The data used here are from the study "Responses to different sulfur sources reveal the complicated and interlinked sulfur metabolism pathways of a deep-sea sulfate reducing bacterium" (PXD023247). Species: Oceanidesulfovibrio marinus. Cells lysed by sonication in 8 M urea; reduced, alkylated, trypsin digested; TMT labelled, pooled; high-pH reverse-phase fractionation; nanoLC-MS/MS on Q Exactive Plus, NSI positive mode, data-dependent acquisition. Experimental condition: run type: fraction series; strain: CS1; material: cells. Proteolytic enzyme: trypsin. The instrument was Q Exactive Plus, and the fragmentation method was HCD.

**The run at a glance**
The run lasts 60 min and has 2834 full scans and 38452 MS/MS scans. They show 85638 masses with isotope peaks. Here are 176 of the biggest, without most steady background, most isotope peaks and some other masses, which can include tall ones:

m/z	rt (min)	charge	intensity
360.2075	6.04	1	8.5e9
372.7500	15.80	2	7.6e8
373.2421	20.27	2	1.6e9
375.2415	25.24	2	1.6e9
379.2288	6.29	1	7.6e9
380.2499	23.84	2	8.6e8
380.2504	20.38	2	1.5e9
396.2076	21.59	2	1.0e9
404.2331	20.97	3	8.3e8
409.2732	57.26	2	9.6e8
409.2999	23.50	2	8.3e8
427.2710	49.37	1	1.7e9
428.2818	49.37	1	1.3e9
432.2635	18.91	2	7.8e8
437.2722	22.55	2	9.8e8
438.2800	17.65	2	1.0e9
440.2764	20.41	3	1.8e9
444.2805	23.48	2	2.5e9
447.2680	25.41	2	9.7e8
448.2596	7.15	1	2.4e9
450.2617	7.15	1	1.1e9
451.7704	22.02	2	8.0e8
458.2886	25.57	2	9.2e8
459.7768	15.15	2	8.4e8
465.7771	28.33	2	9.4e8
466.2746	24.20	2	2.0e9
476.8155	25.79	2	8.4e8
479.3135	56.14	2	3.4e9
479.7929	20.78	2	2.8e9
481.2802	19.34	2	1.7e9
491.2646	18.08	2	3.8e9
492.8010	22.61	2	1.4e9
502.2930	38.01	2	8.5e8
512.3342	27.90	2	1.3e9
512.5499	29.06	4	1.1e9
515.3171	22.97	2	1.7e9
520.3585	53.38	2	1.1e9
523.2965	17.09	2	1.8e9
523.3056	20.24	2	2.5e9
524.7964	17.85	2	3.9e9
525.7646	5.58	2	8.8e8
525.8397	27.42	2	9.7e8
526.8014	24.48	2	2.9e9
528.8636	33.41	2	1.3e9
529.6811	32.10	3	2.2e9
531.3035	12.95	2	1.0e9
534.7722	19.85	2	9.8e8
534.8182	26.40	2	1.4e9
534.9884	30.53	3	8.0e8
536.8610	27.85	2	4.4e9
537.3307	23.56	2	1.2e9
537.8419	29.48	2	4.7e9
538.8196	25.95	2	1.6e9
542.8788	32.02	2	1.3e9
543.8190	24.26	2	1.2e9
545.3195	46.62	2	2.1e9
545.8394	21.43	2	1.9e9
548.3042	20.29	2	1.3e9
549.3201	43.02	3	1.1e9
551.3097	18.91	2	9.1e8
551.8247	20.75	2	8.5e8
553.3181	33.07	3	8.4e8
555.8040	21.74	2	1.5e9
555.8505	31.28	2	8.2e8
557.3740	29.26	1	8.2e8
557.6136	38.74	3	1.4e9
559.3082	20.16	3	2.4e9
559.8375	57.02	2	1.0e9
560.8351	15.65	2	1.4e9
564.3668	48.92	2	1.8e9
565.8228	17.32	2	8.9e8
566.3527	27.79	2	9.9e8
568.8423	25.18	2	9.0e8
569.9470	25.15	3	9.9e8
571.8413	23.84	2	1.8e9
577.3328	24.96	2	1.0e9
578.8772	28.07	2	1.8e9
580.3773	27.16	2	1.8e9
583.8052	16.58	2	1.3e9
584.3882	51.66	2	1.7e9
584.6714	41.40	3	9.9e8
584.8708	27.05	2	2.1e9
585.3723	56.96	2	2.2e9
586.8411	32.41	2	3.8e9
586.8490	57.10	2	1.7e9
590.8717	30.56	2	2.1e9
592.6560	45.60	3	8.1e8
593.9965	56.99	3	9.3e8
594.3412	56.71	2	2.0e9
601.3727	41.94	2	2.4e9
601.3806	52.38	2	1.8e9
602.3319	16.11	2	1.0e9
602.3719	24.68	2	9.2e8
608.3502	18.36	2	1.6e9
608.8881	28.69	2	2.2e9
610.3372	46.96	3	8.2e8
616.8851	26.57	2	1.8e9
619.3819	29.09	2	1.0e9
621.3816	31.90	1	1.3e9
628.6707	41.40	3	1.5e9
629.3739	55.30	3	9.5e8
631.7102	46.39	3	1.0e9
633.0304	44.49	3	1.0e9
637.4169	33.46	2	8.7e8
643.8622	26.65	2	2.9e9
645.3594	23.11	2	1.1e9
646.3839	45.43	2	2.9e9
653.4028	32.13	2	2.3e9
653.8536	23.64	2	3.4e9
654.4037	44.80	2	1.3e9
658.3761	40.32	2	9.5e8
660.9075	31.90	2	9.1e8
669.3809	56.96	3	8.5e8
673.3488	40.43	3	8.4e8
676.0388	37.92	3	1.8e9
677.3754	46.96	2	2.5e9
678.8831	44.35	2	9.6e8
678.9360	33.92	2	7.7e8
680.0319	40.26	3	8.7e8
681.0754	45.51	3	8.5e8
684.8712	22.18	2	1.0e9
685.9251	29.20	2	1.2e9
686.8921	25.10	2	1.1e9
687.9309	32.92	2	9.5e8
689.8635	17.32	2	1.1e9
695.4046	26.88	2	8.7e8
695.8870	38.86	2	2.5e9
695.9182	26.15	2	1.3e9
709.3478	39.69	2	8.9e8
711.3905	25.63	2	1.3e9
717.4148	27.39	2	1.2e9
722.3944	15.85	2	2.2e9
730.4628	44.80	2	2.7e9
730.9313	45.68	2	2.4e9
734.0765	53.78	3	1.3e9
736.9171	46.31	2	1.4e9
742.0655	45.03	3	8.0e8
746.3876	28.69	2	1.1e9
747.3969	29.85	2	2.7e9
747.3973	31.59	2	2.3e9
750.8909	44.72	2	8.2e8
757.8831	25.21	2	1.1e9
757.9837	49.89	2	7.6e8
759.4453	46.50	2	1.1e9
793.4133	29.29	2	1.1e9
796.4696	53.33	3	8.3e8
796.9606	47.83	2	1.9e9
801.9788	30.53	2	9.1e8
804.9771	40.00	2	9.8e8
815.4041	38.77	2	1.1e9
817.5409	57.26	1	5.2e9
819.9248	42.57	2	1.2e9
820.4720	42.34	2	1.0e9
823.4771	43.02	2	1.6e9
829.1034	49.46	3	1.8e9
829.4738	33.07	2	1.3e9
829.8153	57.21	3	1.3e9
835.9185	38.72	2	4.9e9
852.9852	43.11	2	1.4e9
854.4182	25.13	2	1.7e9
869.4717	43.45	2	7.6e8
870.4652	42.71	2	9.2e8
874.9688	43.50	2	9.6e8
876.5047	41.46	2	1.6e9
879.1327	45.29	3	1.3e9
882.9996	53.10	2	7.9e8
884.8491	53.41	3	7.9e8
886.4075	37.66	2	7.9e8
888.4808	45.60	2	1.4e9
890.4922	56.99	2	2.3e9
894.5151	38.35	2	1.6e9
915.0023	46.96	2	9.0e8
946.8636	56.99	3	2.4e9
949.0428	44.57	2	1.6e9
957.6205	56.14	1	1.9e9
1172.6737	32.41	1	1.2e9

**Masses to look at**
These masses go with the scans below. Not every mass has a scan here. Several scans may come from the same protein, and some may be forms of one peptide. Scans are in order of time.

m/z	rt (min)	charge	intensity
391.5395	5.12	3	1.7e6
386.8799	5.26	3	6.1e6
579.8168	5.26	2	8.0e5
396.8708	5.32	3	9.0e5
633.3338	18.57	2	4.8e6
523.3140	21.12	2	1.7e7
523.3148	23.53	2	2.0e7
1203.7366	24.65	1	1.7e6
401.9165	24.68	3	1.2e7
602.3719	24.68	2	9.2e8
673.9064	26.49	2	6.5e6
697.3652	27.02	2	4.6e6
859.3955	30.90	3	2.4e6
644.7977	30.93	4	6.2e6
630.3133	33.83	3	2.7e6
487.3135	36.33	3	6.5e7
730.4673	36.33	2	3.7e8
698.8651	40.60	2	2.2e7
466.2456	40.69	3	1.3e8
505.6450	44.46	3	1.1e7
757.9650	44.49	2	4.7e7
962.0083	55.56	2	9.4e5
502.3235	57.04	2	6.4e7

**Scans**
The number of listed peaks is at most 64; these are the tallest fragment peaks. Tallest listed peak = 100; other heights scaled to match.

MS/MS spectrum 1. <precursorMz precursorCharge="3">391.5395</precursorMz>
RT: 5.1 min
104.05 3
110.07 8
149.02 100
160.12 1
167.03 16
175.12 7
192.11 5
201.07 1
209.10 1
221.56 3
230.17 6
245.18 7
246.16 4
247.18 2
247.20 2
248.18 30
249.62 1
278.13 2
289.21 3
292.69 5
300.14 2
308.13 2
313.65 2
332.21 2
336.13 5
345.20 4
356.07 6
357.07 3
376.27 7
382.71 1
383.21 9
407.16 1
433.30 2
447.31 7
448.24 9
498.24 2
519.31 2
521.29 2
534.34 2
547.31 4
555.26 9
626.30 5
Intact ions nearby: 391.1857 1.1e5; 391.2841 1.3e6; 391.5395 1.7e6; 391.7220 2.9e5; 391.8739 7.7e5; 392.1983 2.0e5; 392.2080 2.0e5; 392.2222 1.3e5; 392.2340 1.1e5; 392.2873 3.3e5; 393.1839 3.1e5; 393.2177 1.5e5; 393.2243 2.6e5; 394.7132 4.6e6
Peptide: [TMT6plex]-MSVAGDHAR (secure, 99%)
What each peak is:
mz,ion
383.21,y3
448.24,b2
555.26,y5
110.07,immonium H
175.12,y1
230.17,cleaved tag
192.11,y3^2
626.30,y6
246.16,y2
547.31,b3
104.05,immonium M
313.65,y6^2
519.31,a3
498.24,y4
278.13,y5^2
249.62,y4^2

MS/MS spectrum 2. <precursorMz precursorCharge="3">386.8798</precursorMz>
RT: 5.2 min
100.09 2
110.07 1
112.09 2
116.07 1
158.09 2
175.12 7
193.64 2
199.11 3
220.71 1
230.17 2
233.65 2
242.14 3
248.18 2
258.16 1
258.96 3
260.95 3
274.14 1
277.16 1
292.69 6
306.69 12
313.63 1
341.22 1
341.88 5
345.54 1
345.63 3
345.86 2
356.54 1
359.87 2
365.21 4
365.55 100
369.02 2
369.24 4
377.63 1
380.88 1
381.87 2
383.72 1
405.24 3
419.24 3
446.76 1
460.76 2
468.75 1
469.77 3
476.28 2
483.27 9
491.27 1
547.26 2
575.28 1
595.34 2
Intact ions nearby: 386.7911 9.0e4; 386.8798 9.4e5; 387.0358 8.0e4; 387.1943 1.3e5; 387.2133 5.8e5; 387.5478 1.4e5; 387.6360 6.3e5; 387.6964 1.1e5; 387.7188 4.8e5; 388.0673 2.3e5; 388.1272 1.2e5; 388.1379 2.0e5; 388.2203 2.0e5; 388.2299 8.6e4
Peptide: [TMT6plex]-RPEPGAM[Oxidation]R (secure, 99%)
What each peak is:
mz,ion
365.55,precursor-CH4SO^3
306.69,b3^2
483.27,y5-CH4SO
175.12,y1
419.24,b6^2
242.14,y5-CH4SO^2
595.34,b3-NH3
193.64,b1^2
112.09,immonium R-NH3
158.09,y1-NH3
547.26,y5
230.17,cleaved tag
233.65,b2-NH3^2
380.88,precursor-H2O^3
274.14,y5^2
383.72,b5^2
258.16,y2-CH4SO

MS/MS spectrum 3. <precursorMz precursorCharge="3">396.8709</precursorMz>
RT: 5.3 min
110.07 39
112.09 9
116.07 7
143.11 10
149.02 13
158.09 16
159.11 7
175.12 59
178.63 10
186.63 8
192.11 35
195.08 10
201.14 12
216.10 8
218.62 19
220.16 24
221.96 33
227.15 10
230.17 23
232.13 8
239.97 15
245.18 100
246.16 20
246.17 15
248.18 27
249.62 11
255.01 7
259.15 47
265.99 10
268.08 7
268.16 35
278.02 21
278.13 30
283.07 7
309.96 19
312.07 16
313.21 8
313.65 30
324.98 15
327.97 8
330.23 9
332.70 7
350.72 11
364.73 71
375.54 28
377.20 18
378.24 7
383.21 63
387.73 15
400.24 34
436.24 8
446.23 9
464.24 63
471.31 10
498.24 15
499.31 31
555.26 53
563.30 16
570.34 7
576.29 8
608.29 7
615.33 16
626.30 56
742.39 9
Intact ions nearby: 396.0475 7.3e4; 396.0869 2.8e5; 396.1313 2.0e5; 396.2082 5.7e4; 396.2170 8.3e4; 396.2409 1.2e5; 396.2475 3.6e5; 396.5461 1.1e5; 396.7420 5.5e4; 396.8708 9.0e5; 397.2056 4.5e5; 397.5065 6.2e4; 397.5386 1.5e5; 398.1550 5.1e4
Relative to scan 1, the neutral mass is about 15.99 Da heavier. Recurring here: that scan's y3, y3^2, y4, y4^2, y5, y5^2, y6 and y6^2. Shifted by that mass: that scan's b2 to 464.24, b3 to 563.30.
Peptide: [TMT6plex]-M[Oxidation]SVAGDHAR (secure, 99%)
What each peak is:
mz,ion
383.21,y3
464.24,b2
175.12,y1
626.30,y6
555.26,y5
110.07,immonium H
192.11,y3^2
400.24,b2-CH4SO
499.31,b3-CH4SO
278.13,y5^2
313.65,y6^2
375.54,precursor-CH4SO^3
230.17,cleaved tag
246.16,y2
377.20,b1
158.09,y1-NH3
563.30,b3
498.24,y4
249.62,y4^2
446.23,b2-H2O
112.09,immonium R-NH3
742.39,b6-CH4SO
436.24,a2
570.34,b4-CH4SO
608.29,y6-H2O

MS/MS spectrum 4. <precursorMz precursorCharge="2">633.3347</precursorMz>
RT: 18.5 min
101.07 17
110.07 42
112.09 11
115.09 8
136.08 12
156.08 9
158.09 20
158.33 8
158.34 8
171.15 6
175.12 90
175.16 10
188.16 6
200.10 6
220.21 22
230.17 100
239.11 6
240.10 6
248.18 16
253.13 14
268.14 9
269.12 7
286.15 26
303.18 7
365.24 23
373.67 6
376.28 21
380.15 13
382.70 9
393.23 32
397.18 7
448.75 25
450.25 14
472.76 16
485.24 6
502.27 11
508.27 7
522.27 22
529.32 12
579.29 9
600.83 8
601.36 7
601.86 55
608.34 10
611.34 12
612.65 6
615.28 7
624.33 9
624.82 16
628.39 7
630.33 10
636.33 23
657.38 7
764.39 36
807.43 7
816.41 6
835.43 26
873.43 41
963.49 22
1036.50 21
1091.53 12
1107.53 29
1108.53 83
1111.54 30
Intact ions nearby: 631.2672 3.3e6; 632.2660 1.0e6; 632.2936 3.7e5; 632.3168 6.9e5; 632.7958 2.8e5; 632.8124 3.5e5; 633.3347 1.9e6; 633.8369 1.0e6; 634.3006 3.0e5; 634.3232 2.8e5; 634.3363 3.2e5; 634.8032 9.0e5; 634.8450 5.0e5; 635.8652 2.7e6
Peptide: [TMT6plex]-YGWQAQQR (secure, 99%)
What each peak is:
mz,ion
230.17,cleaved tag
175.12,y1
873.43,y7
764.39,b4
393.23,b1
835.43,b5
286.15,y2-NH3
365.24,a1
636.33,b3
963.49,b6
158.09,y1-NH3
101.07,immonium Q
624.82,precursor-NH3^2
450.25,b2
1091.53,b7
136.08,immonium Y
502.27,y4
112.09,immonium R-NH3
630.33,y5
608.34,a3
624.33,precursor-H2O^2
303.18,y2
807.43,a5
816.41,y6
485.24,y4-NH3

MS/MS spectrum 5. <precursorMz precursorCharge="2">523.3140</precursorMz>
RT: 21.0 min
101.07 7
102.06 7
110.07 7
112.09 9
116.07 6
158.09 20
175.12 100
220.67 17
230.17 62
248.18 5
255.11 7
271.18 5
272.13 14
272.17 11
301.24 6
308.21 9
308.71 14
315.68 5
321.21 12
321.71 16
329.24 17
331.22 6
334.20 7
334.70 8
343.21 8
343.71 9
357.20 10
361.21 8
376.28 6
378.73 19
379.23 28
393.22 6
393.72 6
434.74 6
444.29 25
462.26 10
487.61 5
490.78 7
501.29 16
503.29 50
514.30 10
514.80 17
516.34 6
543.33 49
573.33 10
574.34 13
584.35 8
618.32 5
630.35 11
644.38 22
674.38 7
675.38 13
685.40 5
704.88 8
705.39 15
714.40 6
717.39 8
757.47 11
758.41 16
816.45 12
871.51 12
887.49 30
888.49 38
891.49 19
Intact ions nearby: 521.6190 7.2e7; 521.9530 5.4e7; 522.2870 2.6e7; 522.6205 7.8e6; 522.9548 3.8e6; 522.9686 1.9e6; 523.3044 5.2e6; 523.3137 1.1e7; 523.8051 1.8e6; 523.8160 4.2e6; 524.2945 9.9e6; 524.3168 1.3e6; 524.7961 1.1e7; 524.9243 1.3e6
Peptide: [TMT6plex]-VVDTLNR (secure, 99%)
What each peak is:
mz,ion
175.12,y1
230.17,cleaved tag
503.29,y4
543.33,b3
644.38,b4
158.09,y1-NH3
514.80,precursor-NH3^2
329.24,b1
272.13,y2-NH3
871.51,b6
757.47,b5
514.30,precursor-H2O^2
112.09,immonium R-NH3
717.39,y6
301.24,a1
618.32,y5

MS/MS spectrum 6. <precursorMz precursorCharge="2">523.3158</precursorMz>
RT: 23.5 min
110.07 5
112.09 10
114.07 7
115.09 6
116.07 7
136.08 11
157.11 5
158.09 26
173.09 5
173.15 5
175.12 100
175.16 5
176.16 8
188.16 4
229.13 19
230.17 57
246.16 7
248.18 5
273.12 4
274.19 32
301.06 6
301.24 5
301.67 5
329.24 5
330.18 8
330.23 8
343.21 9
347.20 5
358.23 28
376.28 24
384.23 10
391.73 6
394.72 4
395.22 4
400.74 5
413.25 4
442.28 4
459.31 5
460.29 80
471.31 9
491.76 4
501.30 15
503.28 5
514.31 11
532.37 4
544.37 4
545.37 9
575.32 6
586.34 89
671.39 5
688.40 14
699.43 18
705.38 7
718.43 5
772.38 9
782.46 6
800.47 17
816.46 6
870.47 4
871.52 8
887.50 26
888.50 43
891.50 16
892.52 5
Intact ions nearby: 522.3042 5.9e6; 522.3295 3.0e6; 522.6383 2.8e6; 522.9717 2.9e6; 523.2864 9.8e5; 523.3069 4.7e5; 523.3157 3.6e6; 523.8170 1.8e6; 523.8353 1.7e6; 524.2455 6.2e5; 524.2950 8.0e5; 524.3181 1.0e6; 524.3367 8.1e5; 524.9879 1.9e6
Peptide: [TMT6plex]-QIDLTAR (secure, 99%)
What each peak is:
mz,ion
175.12,y1
586.34,b3
460.29,y4
230.17,cleaved tag
358.23,b1
158.09,y1-NH3
229.13,y2-NH3
699.43,b4
800.47,b5
688.40,y6
514.31,precursor-H2O^2
112.09,immonium R-NH3
471.31,b2
871.52,b6
330.23,a1
330.18,y3-NH3
246.16,y2
782.46,b5-H2O
575.32,y5
157.11,y1-H2O
347.20,y3
173.09,internal-TA
442.28,y4-H2O

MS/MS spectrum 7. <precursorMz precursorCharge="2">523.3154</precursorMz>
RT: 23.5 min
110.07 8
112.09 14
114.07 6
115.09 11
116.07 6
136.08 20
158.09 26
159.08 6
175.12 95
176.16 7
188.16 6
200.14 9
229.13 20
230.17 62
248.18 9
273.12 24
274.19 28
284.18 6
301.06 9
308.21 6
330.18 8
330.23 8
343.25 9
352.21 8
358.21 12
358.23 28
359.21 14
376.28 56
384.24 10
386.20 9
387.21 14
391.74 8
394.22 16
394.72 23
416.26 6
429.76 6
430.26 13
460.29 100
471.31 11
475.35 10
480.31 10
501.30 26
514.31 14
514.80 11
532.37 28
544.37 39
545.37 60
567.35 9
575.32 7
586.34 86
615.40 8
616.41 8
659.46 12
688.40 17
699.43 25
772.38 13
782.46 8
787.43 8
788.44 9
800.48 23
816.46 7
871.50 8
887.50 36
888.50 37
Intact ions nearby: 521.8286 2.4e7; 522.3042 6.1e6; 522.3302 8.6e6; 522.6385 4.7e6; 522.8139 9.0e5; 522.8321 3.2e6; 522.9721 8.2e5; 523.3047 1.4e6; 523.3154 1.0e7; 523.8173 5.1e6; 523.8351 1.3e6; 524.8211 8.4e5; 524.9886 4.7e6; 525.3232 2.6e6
Same precursor as scan 6 and at about the same time. Recurring here: that scan's b3, b4, b5, b6, y1, y4, y5 and y6.
Peptide: [TMT6plex]-QIDLTAR (secure, 99%)
What each peak is:
mz,ion
460.29,y4
175.12,y1
586.34,b3
230.17,cleaved tag
358.23,b1
158.09,y1-NH3
699.43,b4
800.48,b5
229.13,y2-NH3
688.40,y6
514.31,precursor-H2O^2
112.09,immonium R-NH3
471.31,b2
514.80,precursor-NH3^2
330.23,a1
871.50,b6
782.46,b5-H2O
330.18,y3-NH3
575.32,y5

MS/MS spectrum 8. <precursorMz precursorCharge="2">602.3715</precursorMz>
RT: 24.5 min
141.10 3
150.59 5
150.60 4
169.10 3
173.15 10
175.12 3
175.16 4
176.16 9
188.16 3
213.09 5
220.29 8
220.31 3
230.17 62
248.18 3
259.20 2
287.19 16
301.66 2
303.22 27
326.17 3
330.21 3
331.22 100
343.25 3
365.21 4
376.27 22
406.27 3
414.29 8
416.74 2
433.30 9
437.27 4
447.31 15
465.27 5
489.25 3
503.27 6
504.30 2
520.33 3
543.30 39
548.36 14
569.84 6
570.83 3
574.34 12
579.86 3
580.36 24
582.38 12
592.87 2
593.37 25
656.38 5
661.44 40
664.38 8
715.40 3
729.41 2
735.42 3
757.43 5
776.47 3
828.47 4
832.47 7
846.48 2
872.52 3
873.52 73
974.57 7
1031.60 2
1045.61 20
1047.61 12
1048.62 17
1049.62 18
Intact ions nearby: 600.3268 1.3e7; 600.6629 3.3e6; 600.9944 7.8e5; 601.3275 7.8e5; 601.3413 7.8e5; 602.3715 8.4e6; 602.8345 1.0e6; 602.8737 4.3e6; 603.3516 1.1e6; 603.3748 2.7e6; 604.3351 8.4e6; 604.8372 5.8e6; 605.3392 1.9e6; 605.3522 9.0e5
Peptide: [TMT6plex]-TPDLTAK[TMT6plex] (secure, 99%)
What each peak is:
mz,ion
331.22,b1
873.52,y6
230.17,cleaved tag
661.44,y4
543.30,b3
303.22,a1
593.37,precursor-H2O^2
376.27,y1
447.31,y2
548.36,y3
656.38,b4
757.43,b5
213.09,internal-PD
437.27,y6^2
828.47,b6
776.47,y5
326.17,internal-PDL

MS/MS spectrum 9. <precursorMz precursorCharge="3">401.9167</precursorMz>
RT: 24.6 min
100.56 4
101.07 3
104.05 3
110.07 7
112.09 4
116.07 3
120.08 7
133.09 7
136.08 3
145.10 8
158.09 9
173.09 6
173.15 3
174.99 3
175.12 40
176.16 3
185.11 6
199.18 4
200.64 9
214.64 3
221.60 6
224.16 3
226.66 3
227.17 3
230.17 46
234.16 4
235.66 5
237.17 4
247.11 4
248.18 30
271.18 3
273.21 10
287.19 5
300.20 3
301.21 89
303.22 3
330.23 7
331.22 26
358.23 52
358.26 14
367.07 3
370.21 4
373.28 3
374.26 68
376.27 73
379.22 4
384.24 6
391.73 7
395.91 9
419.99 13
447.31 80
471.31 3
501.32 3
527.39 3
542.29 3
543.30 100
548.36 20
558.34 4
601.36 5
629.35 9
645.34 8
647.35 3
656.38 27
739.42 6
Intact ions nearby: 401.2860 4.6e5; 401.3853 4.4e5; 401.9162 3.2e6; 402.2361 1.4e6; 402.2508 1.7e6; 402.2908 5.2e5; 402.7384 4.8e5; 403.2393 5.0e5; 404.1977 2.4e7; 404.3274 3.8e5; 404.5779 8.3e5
Same neutral mass as scan 8, in a different charge state and at about the same time. The peaks in common include scan 8's b1, b3, b4, y1, y2 and y3.
Peptide: [TMT6plex]-TPDLTAK[TMT6plex] (probable, 95%)
What each peak is:
mz,ion
543.30,b3
447.31,y2
376.27,y1
230.17,cleaved tag
656.38,b4
331.22,b1
548.36,y3
358.26,y1-H2O
395.91,precursor-H2O^3
739.42,b5-H2O
303.22,a1
224.16,y2^2

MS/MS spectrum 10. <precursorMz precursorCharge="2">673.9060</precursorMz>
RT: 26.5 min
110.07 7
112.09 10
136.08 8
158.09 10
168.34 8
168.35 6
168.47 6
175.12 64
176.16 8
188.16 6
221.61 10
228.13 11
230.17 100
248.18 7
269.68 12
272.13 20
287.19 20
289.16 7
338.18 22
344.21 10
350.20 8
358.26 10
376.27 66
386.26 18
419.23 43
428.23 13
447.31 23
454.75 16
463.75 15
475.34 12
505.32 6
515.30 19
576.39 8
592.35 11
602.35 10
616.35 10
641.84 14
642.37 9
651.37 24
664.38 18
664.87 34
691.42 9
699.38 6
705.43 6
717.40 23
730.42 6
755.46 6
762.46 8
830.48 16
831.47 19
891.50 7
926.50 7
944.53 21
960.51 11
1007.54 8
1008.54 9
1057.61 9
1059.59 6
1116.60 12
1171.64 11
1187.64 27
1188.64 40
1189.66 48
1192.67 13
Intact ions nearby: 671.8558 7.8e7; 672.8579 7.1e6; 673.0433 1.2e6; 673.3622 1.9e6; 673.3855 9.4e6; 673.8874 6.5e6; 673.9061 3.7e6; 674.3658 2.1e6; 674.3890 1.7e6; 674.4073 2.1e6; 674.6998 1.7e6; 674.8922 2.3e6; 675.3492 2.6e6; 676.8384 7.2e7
Peptide: [TMT6plex]-GGGGALLSEK[TMT6plex] (probable, 90%)
What each peak is:
mz,ion
230.17,cleaved tag
376.27,y1
287.19,b1
592.35,y3
344.21,b2
358.26,y1-H2O
642.37,b6
505.32,y2
755.46,b7
705.43,y4
Looks chimeric with: [TMT6plex]-GVETTINLNR [z=2] - y1 175.12, y2 289.16, b2 386.26, b3 515.30, b4 616.35, b5 717.40, y6 730.42, b6 830.48, y7 831.47, b7 944.53, y8 960.51, b8 1057.61, b9 1171.64

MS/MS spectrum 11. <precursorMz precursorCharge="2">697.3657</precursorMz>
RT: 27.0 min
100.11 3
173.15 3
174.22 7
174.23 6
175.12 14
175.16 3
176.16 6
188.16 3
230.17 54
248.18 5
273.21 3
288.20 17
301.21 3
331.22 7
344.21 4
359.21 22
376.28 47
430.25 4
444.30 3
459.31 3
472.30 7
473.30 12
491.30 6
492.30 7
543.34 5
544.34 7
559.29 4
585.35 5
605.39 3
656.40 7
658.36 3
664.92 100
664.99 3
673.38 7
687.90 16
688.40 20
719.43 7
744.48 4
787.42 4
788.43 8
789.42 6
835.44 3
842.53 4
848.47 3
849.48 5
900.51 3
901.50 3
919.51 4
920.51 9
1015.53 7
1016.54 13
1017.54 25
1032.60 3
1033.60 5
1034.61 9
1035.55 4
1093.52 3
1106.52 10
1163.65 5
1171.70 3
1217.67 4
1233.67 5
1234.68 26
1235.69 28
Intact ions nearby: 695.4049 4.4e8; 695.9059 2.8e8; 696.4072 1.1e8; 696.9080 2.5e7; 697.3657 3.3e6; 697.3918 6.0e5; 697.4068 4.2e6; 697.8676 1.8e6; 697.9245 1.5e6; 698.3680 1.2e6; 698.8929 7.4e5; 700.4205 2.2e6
Peptide: [TMT6plex]-AEEVMSTELR (probable, 90%)
What each peak is:
mz,ion
230.17,cleaved tag
288.20,y2
175.12,y1
1106.52,b8
559.29,b3
430.25,b2
1093.52,y9
301.21,b1
658.36,b4
273.21,a1
835.44,y7

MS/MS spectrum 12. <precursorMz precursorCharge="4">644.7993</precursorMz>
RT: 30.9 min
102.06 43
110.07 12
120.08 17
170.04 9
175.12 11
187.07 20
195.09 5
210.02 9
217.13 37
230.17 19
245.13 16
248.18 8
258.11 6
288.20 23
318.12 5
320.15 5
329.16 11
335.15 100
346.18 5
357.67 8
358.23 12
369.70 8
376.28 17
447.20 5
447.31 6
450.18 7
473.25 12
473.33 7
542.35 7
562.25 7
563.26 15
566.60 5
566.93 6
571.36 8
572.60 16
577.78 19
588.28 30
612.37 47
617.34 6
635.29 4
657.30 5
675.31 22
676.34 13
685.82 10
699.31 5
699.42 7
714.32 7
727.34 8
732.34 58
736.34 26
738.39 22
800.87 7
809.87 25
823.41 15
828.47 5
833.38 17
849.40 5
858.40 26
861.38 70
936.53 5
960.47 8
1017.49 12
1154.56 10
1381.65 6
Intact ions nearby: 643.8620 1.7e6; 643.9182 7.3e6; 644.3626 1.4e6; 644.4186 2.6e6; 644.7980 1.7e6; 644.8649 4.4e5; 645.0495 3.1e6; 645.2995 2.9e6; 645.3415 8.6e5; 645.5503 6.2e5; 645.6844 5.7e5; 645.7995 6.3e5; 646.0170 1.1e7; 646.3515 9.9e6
Peptide: [TMT6plex]-QDDSGEPFTTDHGHFILDC[Carbamidomethyl]R (secure, 99%)
What each peak is:
mz,ion
335.15,y2
861.38,b6
732.34,b5
102.06,immonium E
217.13,internal-PF-CO
588.28,b3
858.40,y14^2
736.34,y12^2
809.87,y13^2
675.31,b4
187.07,internal-GE
230.17,cleaved tag
577.78,y9^2
120.08,immonium F
833.38,a6
572.60,y14^3
245.13,internal-PF
563.26,y4
823.41,y6
676.34,y5
473.25,b2
110.07,immonium H
358.23,b1
1017.49,y8
175.12,y1
1154.56,y9
685.82,y11^2
727.34,y12-H2O^2
960.47,y7
450.18,y3
800.87,y13-H2O^2
562.25,internal-PFTTD
714.32,b5-H2O
346.18,internal-PFT
195.09,internal-HG
318.12,y2-NH3
849.40,y14-H2O^2
699.31,internal-PFTTDH
657.30,b4-H2O
635.29,y10^2

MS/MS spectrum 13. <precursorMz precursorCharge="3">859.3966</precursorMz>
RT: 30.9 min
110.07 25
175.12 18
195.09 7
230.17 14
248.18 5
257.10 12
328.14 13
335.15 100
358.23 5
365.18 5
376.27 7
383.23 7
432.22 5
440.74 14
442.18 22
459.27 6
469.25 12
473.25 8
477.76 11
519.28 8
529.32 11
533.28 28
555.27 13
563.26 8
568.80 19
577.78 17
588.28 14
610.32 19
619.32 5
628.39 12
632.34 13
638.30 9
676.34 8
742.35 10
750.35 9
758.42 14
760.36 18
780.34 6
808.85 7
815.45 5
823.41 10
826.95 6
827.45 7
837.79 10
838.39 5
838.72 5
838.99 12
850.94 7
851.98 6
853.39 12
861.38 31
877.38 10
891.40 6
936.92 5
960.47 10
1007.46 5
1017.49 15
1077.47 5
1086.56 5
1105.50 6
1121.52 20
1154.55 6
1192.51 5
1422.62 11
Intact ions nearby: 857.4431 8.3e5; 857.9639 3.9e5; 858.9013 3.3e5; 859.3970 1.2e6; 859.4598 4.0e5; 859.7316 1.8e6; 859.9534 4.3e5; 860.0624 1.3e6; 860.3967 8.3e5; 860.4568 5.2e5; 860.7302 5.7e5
The same neutral mass as scan 12, at another charge and at about the same time. Recurring here: scan 12's y2, y4, y5, y6, y7, y8, y9 and y9^2.
Peptide: [TMT6plex]-QDDSGEPFTTDHGHFILDC[Carbamidomethyl]R (secure, 99%)
What each peak is:
mz,ion
335.15,y2
861.38,b6
110.07,immonium H
1121.52,b18^2
175.12,y1
577.78,y9^2
1017.49,y8
230.17,cleaved tag
588.28,b3
853.39,precursor-H2O^3
1422.62,b11
823.41,y6
877.38,b14^2
960.47,y7
563.26,y4
473.25,b2
676.34,y5
808.85,b13^2
195.09,internal-HG
1154.55,y9
1105.50,b8
780.34,b12^2
1007.46,b16^2
358.23,b1

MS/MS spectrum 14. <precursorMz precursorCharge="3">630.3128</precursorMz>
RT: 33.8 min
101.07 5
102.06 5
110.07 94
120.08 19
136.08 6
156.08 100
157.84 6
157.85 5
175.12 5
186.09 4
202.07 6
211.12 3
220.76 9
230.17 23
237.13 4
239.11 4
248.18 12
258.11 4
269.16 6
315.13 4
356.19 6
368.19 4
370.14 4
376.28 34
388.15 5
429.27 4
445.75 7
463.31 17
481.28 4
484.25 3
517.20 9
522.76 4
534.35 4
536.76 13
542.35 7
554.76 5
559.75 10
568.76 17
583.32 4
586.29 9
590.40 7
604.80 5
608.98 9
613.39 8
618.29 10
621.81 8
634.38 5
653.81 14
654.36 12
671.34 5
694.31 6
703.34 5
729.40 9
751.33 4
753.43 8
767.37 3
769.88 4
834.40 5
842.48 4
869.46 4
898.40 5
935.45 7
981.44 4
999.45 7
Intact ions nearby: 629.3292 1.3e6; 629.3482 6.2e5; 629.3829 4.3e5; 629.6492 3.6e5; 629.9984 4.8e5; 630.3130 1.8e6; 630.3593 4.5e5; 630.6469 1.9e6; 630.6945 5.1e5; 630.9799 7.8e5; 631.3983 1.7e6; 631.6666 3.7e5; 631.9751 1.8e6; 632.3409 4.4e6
Peptide: [TMT6plex]-M[Oxidation]MADGFTHVAVQSLH (uncertain, 50%) / [TMT6plex]-MM[Oxidation]ADGFTHVAVQSLH (uncertain, 45%)
What each peak is (top candidate):
mz,ion
156.08,y1
110.07,immonium H
230.17,cleaved tag
120.08,immonium F
568.76,b8^2
653.81,b10^2
654.36,y6
618.29,b9^2
559.75,b8-H2O^2
608.98,precursor-CH4SO^3
753.43,y7
999.45,b7
935.45,b7-CH4SO
445.75,y8^2
694.31,b4
356.19,y3
269.16,y2
834.40,b6-CH4SO
101.07,immonium Q
703.34,b11^2
898.40,b6
751.33,b5
583.32,y5
237.13,internal-HV
981.44,b7-H2O
239.11,internal-TH
767.37,b12^2
484.25,y4
211.12,internal-TH-CO

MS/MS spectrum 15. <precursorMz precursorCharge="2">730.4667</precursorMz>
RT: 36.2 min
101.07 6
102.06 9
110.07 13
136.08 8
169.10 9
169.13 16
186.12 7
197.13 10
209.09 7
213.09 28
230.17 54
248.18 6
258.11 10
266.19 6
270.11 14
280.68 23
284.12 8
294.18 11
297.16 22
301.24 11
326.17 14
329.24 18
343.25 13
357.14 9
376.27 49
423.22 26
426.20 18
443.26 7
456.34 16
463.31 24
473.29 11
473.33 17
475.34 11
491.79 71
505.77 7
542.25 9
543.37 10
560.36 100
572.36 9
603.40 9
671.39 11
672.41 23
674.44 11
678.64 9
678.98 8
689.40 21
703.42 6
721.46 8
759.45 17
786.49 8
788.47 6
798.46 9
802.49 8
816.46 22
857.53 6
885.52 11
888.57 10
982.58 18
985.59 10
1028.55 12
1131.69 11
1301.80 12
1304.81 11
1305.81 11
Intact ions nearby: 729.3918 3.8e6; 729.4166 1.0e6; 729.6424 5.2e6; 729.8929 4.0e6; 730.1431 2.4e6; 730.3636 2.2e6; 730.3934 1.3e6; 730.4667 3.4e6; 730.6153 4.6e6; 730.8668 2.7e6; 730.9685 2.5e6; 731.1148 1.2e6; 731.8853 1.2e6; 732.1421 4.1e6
Peptide: [TMT6plex]-VGSVTLAQVK[TMT6plex] (secure, 99%)
What each peak is:
mz,ion
230.17,cleaved tag
376.27,y1
329.24,b1
475.34,y2
1131.69,y9
674.44,y4
301.24,a1
473.29,b3
985.59,b8
888.57,y6
572.36,b4
603.40,y3
786.49,b6
721.46,precursor-H2O^2
857.53,b7
101.07,immonium Q

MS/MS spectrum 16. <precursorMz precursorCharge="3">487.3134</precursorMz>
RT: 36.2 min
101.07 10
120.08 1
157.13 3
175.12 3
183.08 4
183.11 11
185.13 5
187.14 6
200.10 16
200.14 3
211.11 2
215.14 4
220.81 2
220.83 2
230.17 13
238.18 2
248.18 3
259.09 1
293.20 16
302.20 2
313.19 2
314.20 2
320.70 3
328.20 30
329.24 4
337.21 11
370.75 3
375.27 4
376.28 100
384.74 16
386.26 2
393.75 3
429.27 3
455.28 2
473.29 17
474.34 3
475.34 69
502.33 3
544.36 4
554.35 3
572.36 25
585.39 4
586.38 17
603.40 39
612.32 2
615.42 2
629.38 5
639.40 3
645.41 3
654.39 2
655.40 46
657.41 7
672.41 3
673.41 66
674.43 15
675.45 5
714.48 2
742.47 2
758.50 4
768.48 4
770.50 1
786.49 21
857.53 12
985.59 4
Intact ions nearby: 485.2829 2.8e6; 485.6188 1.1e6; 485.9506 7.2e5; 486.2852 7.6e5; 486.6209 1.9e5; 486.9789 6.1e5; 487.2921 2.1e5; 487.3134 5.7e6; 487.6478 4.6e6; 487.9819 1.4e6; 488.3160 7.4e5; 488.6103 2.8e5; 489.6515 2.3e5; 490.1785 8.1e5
The same neutral mass as scan 15, in a different charge state and at about the same time. The peaks in common include scan 15's b3, b4, b6, b7, b8, y1, y2 and y3.
Peptide: [TMT6plex]-VGSVTLAQVK[TMT6plex] (secure, 99%)
What each peak is:
mz,ion
376.28,y1
475.34,y2
673.41,b5
655.40,b5-H2O
603.40,y3
572.36,b4
786.49,b6
586.38,y3-NH3
473.29,b3
200.10,internal-AQ
230.17,cleaved tag
857.53,b7
101.07,immonium Q
657.41,y4-NH3
187.14,internal-TL-CO
185.13,internal-LA
329.24,b1
544.36,a4
985.59,b8
768.48,b6-H2O
758.50,a6
585.39,y3-H2O
215.14,internal-TL
554.35,b4-H2O
157.13,internal-LA-CO
645.41,a5
386.26,b2
455.28,b3-H2O
313.19,internal-LAQ
314.20,internal-VTL
302.20,y3^2
238.18,y2^2
770.50,y5-NH3

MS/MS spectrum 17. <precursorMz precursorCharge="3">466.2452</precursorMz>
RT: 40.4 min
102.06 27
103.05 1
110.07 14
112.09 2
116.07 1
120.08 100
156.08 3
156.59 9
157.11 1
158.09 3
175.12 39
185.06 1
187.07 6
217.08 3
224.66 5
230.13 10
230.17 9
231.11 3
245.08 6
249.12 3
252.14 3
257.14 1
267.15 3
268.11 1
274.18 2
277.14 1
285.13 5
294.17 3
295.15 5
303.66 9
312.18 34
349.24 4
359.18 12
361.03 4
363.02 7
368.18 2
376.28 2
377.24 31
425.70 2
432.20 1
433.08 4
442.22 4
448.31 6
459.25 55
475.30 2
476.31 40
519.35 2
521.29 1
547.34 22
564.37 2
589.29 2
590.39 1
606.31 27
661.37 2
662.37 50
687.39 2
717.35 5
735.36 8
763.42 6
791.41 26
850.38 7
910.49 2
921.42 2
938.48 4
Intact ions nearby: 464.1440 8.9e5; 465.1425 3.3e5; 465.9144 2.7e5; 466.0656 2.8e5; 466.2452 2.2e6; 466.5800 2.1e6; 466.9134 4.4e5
Peptide: [TMT6plex]-FVADEFFHR (secure, 99%)
What each peak is:
mz,ion
120.08,immonium F
459.25,y3
662.37,b4
476.31,b2
175.12,y1
312.18,y2
377.24,b1
102.06,immonium E
606.31,y4
791.41,b5
547.34,b3
110.07,immonium H
359.18,y5-H2O^2
230.13,y3^2
230.17,cleaved tag
156.59,y2^2
303.66,y4^2
735.36,y5
850.38,y6
245.08,internal-DE
763.42,a5
187.07,internal-AD
448.31,a2
295.15,y2-NH3
285.13,internal-FH
717.35,y5-H2O
349.24,a1
442.22,y3-NH3
938.48,b6
294.17,y2-H2O
158.09,y1-NH3
217.08,internal-DE-CO
112.09,immonium R-NH3
589.29,y4-NH3
425.70,y6^2
910.49,a6
368.18,y5^2
921.42,y7
519.35,a3
157.11,y1-H2O
432.20,internal-FFH
257.14,internal-FH-CO

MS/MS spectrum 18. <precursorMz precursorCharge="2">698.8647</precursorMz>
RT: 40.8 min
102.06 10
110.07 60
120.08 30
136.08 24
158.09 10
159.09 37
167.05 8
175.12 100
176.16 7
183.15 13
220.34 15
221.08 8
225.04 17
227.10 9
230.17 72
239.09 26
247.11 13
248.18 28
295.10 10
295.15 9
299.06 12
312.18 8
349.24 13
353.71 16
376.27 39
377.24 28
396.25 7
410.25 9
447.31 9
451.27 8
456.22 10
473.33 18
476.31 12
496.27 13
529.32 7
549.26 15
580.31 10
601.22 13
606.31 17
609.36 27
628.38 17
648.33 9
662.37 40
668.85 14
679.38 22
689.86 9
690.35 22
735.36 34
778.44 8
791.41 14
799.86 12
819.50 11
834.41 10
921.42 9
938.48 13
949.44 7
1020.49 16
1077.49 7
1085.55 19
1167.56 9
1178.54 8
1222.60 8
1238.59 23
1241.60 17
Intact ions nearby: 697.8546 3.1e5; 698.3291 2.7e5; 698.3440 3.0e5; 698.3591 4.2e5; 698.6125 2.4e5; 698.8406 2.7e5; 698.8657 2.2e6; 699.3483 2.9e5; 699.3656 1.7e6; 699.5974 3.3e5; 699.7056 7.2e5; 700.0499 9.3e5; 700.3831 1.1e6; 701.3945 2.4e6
Same neutral mass as scan 17, at another charge and at about the same time. The peaks in common include scan 17's b4, b5, b6, y1, y2, y4, y5 and y7.
Peptide: [TMT6plex]-FVADEFFHR (secure, 99%)
What each peak is:
mz,ion
175.12,y1
230.17,cleaved tag
110.07,immonium H
662.37,b4
735.36,y5
120.08,immonium F
377.24,b1
690.35,precursor-NH3^2
1085.55,b7
606.31,y4
1020.49,y8
791.41,b5
938.48,b6
349.24,a1
476.31,b2
102.06,immonium E
158.09,y1-NH3
295.15,y2-NH3
921.42,y7
689.86,precursor-H2O^2
312.18,y2

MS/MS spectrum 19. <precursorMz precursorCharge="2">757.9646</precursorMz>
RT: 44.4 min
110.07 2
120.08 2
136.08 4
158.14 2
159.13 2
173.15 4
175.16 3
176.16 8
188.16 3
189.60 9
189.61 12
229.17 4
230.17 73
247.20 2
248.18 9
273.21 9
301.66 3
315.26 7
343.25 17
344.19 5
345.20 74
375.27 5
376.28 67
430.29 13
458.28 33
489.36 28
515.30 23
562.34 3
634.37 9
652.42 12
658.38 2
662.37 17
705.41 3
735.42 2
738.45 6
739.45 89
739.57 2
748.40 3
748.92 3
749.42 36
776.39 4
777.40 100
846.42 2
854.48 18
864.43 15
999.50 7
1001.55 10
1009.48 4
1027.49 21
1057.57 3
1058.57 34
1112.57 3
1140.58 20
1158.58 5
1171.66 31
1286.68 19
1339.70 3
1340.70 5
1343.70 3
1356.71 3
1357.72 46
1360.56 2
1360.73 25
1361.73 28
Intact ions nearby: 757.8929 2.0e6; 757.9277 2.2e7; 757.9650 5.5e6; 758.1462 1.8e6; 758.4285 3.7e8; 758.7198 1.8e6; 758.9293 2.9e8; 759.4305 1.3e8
Peptide: no reliable match
Some peaks fit a peptide that may have been co-isolated: [TMT6plex]-DLGFDSYLK[TMT6plex] [z=2] - y1 376.28, b2 458.28, y2 489.36, b3 515.30, y3 652.42, b4 662.37, y4 739.45, b5 777.40, y5 854.48, b6 864.43, y6 1001.55, b7 1027.49, y7 1058.57, b8 1140.58, y8 1171.66

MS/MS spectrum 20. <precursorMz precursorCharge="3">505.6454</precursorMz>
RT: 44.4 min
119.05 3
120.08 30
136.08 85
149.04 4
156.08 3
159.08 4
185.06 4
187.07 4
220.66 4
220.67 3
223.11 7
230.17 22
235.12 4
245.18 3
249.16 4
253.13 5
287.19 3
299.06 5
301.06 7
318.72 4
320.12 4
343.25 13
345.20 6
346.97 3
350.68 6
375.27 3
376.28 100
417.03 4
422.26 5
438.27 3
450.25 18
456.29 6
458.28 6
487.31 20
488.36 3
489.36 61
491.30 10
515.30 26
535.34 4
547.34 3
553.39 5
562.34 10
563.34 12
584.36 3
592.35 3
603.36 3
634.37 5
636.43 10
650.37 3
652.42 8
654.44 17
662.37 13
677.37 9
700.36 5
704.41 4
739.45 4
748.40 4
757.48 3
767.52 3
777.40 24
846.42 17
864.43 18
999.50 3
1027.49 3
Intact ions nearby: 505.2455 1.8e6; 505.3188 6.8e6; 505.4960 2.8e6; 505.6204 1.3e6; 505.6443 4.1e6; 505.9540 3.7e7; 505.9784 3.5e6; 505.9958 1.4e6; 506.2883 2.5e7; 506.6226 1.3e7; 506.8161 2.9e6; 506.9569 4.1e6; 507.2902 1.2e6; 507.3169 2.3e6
Peptide: [TMT6plex]-IPLTIADADK[TMT6plex] (secure, 99%)
What each peak is:
mz,ion
376.28,y1
230.17,cleaved tag
654.44,b4
343.25,b1
491.30,y2
636.43,b4-H2O
562.34,y3
677.37,y4
553.39,b3
748.40,y5
767.52,b5
Looks chimeric with: [TMT6plex]-DLGFDSYLK[TMT6plex] [z=3] - b2 458.28, y2 489.36, b3 515.30, y3 652.42, b4 662.37, y4 739.45, b5 777.40, b6 864.43, b7 1027.49

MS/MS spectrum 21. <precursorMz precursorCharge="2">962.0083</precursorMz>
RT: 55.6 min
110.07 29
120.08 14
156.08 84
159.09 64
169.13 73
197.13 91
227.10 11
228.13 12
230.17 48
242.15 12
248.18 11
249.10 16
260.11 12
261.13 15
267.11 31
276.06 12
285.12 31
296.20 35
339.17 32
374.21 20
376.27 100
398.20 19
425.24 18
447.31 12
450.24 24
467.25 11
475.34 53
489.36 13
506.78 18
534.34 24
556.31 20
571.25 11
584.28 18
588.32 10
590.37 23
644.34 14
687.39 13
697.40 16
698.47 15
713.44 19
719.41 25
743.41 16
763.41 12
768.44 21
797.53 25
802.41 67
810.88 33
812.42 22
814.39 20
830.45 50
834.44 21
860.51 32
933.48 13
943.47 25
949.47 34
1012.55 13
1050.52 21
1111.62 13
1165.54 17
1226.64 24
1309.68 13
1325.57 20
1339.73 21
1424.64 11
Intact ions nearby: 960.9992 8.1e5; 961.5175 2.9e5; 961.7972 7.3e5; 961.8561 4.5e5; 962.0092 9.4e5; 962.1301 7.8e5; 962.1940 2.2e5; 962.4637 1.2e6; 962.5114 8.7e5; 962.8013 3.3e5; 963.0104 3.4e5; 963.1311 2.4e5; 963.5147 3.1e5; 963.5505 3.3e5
Peptide: [TMT6plex]-GTAEVDPIVDIWIEH (secure, 99%)
What each peak is:
mz,ion
156.08,y1
802.41,b6
159.09,immonium W
230.17,cleaved tag
285.12,y2
267.11,y2-H2O
110.07,immonium H
1226.64,b10
1339.73,b11
398.20,y3
425.24,internal-VDPI
584.28,y4
1012.55,b8
687.39,b5
1111.62,b9
588.32,b4

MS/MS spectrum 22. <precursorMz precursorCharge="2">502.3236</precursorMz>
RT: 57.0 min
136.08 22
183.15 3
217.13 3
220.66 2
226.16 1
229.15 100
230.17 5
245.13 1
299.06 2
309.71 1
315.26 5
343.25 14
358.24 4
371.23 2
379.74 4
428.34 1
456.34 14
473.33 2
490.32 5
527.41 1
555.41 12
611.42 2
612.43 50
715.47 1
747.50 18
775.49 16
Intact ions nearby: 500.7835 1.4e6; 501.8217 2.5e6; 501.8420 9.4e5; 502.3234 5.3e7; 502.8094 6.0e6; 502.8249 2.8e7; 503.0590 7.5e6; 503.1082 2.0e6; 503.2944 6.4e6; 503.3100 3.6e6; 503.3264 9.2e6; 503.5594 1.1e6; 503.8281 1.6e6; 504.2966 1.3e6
Peptide: [TMT6plex]-ILVGYPL (probable, 95%)
What each peak is:
mz,ion
229.15,y2
612.43,b4
136.08,immonium Y
747.50,a5
775.49,b5
343.25,b1
456.34,b2
555.41,b3
230.17,cleaved tag
315.26,a1
428.34,a2
527.41,a3

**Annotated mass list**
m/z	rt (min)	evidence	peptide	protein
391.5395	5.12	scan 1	[TMT6plex]-MSVAGDHAR	Sirohydrochlorin cobaltochelatase (A0ABX6NDZ4)
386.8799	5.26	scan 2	[TMT6plex]-RPEPGAM[Oxidation]R	Dynamin family protein (A0ABX6NHM7)
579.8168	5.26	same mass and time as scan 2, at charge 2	[TMT6plex]-RPEPGAM[Oxidation]R	Dynamin family protein (A0ABX6NHM7)
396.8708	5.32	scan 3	[TMT6plex]-M[Oxidation]SVAGDHAR	Sirohydrochlorin cobaltochelatase (A0ABX6NDZ4)
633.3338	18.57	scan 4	[TMT6plex]-YGWQAQQR	rpiA
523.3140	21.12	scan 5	[TMT6plex]-VVDTLNR	Dynamin family protein (A0ABX6NHM7)
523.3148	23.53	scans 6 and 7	[TMT6plex]-QIDLTAR	Dynamin family protein (A0ABX6NHM7)
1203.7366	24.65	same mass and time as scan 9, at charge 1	[TMT6plex]-TPDLTAK[TMT6plex]	rplK
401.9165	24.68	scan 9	[TMT6plex]-TPDLTAK[TMT6plex]	rplK
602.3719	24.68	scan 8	[TMT6plex]-TPDLTAK[TMT6plex]	rplK
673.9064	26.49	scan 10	[TMT6plex]-GGGGALLSEK[TMT6plex]	rpiA
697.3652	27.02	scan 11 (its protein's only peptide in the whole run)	[TMT6plex]-AEEVMSTELR	Uncharacterized protein (A0A6P1ZL64) (rests on one peptide)
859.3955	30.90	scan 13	[TMT6plex]-QDDSGEPFTTDHGHFILDC[Carbamidomethyl]R	rpiA
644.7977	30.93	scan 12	[TMT6plex]-QDDSGEPFTTDHGHFILDC[Carbamidomethyl]R	rpiA
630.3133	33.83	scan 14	[TMT6plex]-M[Oxidation]MADGFTHVAVQSLH (site uncertain)	Sirohydrochlorin cobaltochelatase (A0ABX6NDZ4)
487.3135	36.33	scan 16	[TMT6plex]-VGSVTLAQVK[TMT6plex]	rplK
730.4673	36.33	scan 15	[TMT6plex]-VGSVTLAQVK[TMT6plex]	rplK
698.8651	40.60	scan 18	[TMT6plex]-FVADEFFHR	gltA
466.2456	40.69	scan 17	[TMT6plex]-FVADEFFHR	gltA
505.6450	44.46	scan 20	[TMT6plex]-IPLTIADADK[TMT6plex]	gltA
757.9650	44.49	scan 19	unlabelled	-
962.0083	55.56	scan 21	[TMT6plex]-GTAEVDPIVDIWIEH	Sirohydrochlorin cobaltochelatase (A0ABX6NDZ4)
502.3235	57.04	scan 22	[TMT6plex]-ILVGYPL	Sirohydrochlorin cobaltochelatase (A0ABX6NDZ4)

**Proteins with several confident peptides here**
- Scans 1, 3, 14, 21 and 22: 4 peptides of Sirohydrochlorin cobaltochelatase (E8L03_07730, A0ABX6NDZ4). These scans cover residues 110-124, 151-157, 246-254 and 282-296 of its 305 residues.
- Scans 2, 5, 6 and 7: 3 peptides of Dynamin family protein (E8L03_14545, A0ABX6NHM7). These scans cover residues 219-226, 251-257 and 473-479 of its 517 residues.
- Scans 4, 10, 12 and 13: 3 peptides of Ribose-5-phosphate isomerase A (rpiA, A0ABX6NJ92). These scans cover residues 101-110, 145-152 and 166-185 of its 231 residues.
- Scans 8, 9, 15 and 16: 2 peptides of Large ribosomal subunit protein uL11 (rplK, A0A6P1ZJY9). These scans cover residues 97-106 and 113-119 of its 141 residues.
- Scans 17, 18 and 20: 2 peptides of NADPH-dependent glutamate synthase (gltA, A0ABX6NG49). These scans cover residues 47-56 and 407-415 of its 757 residues.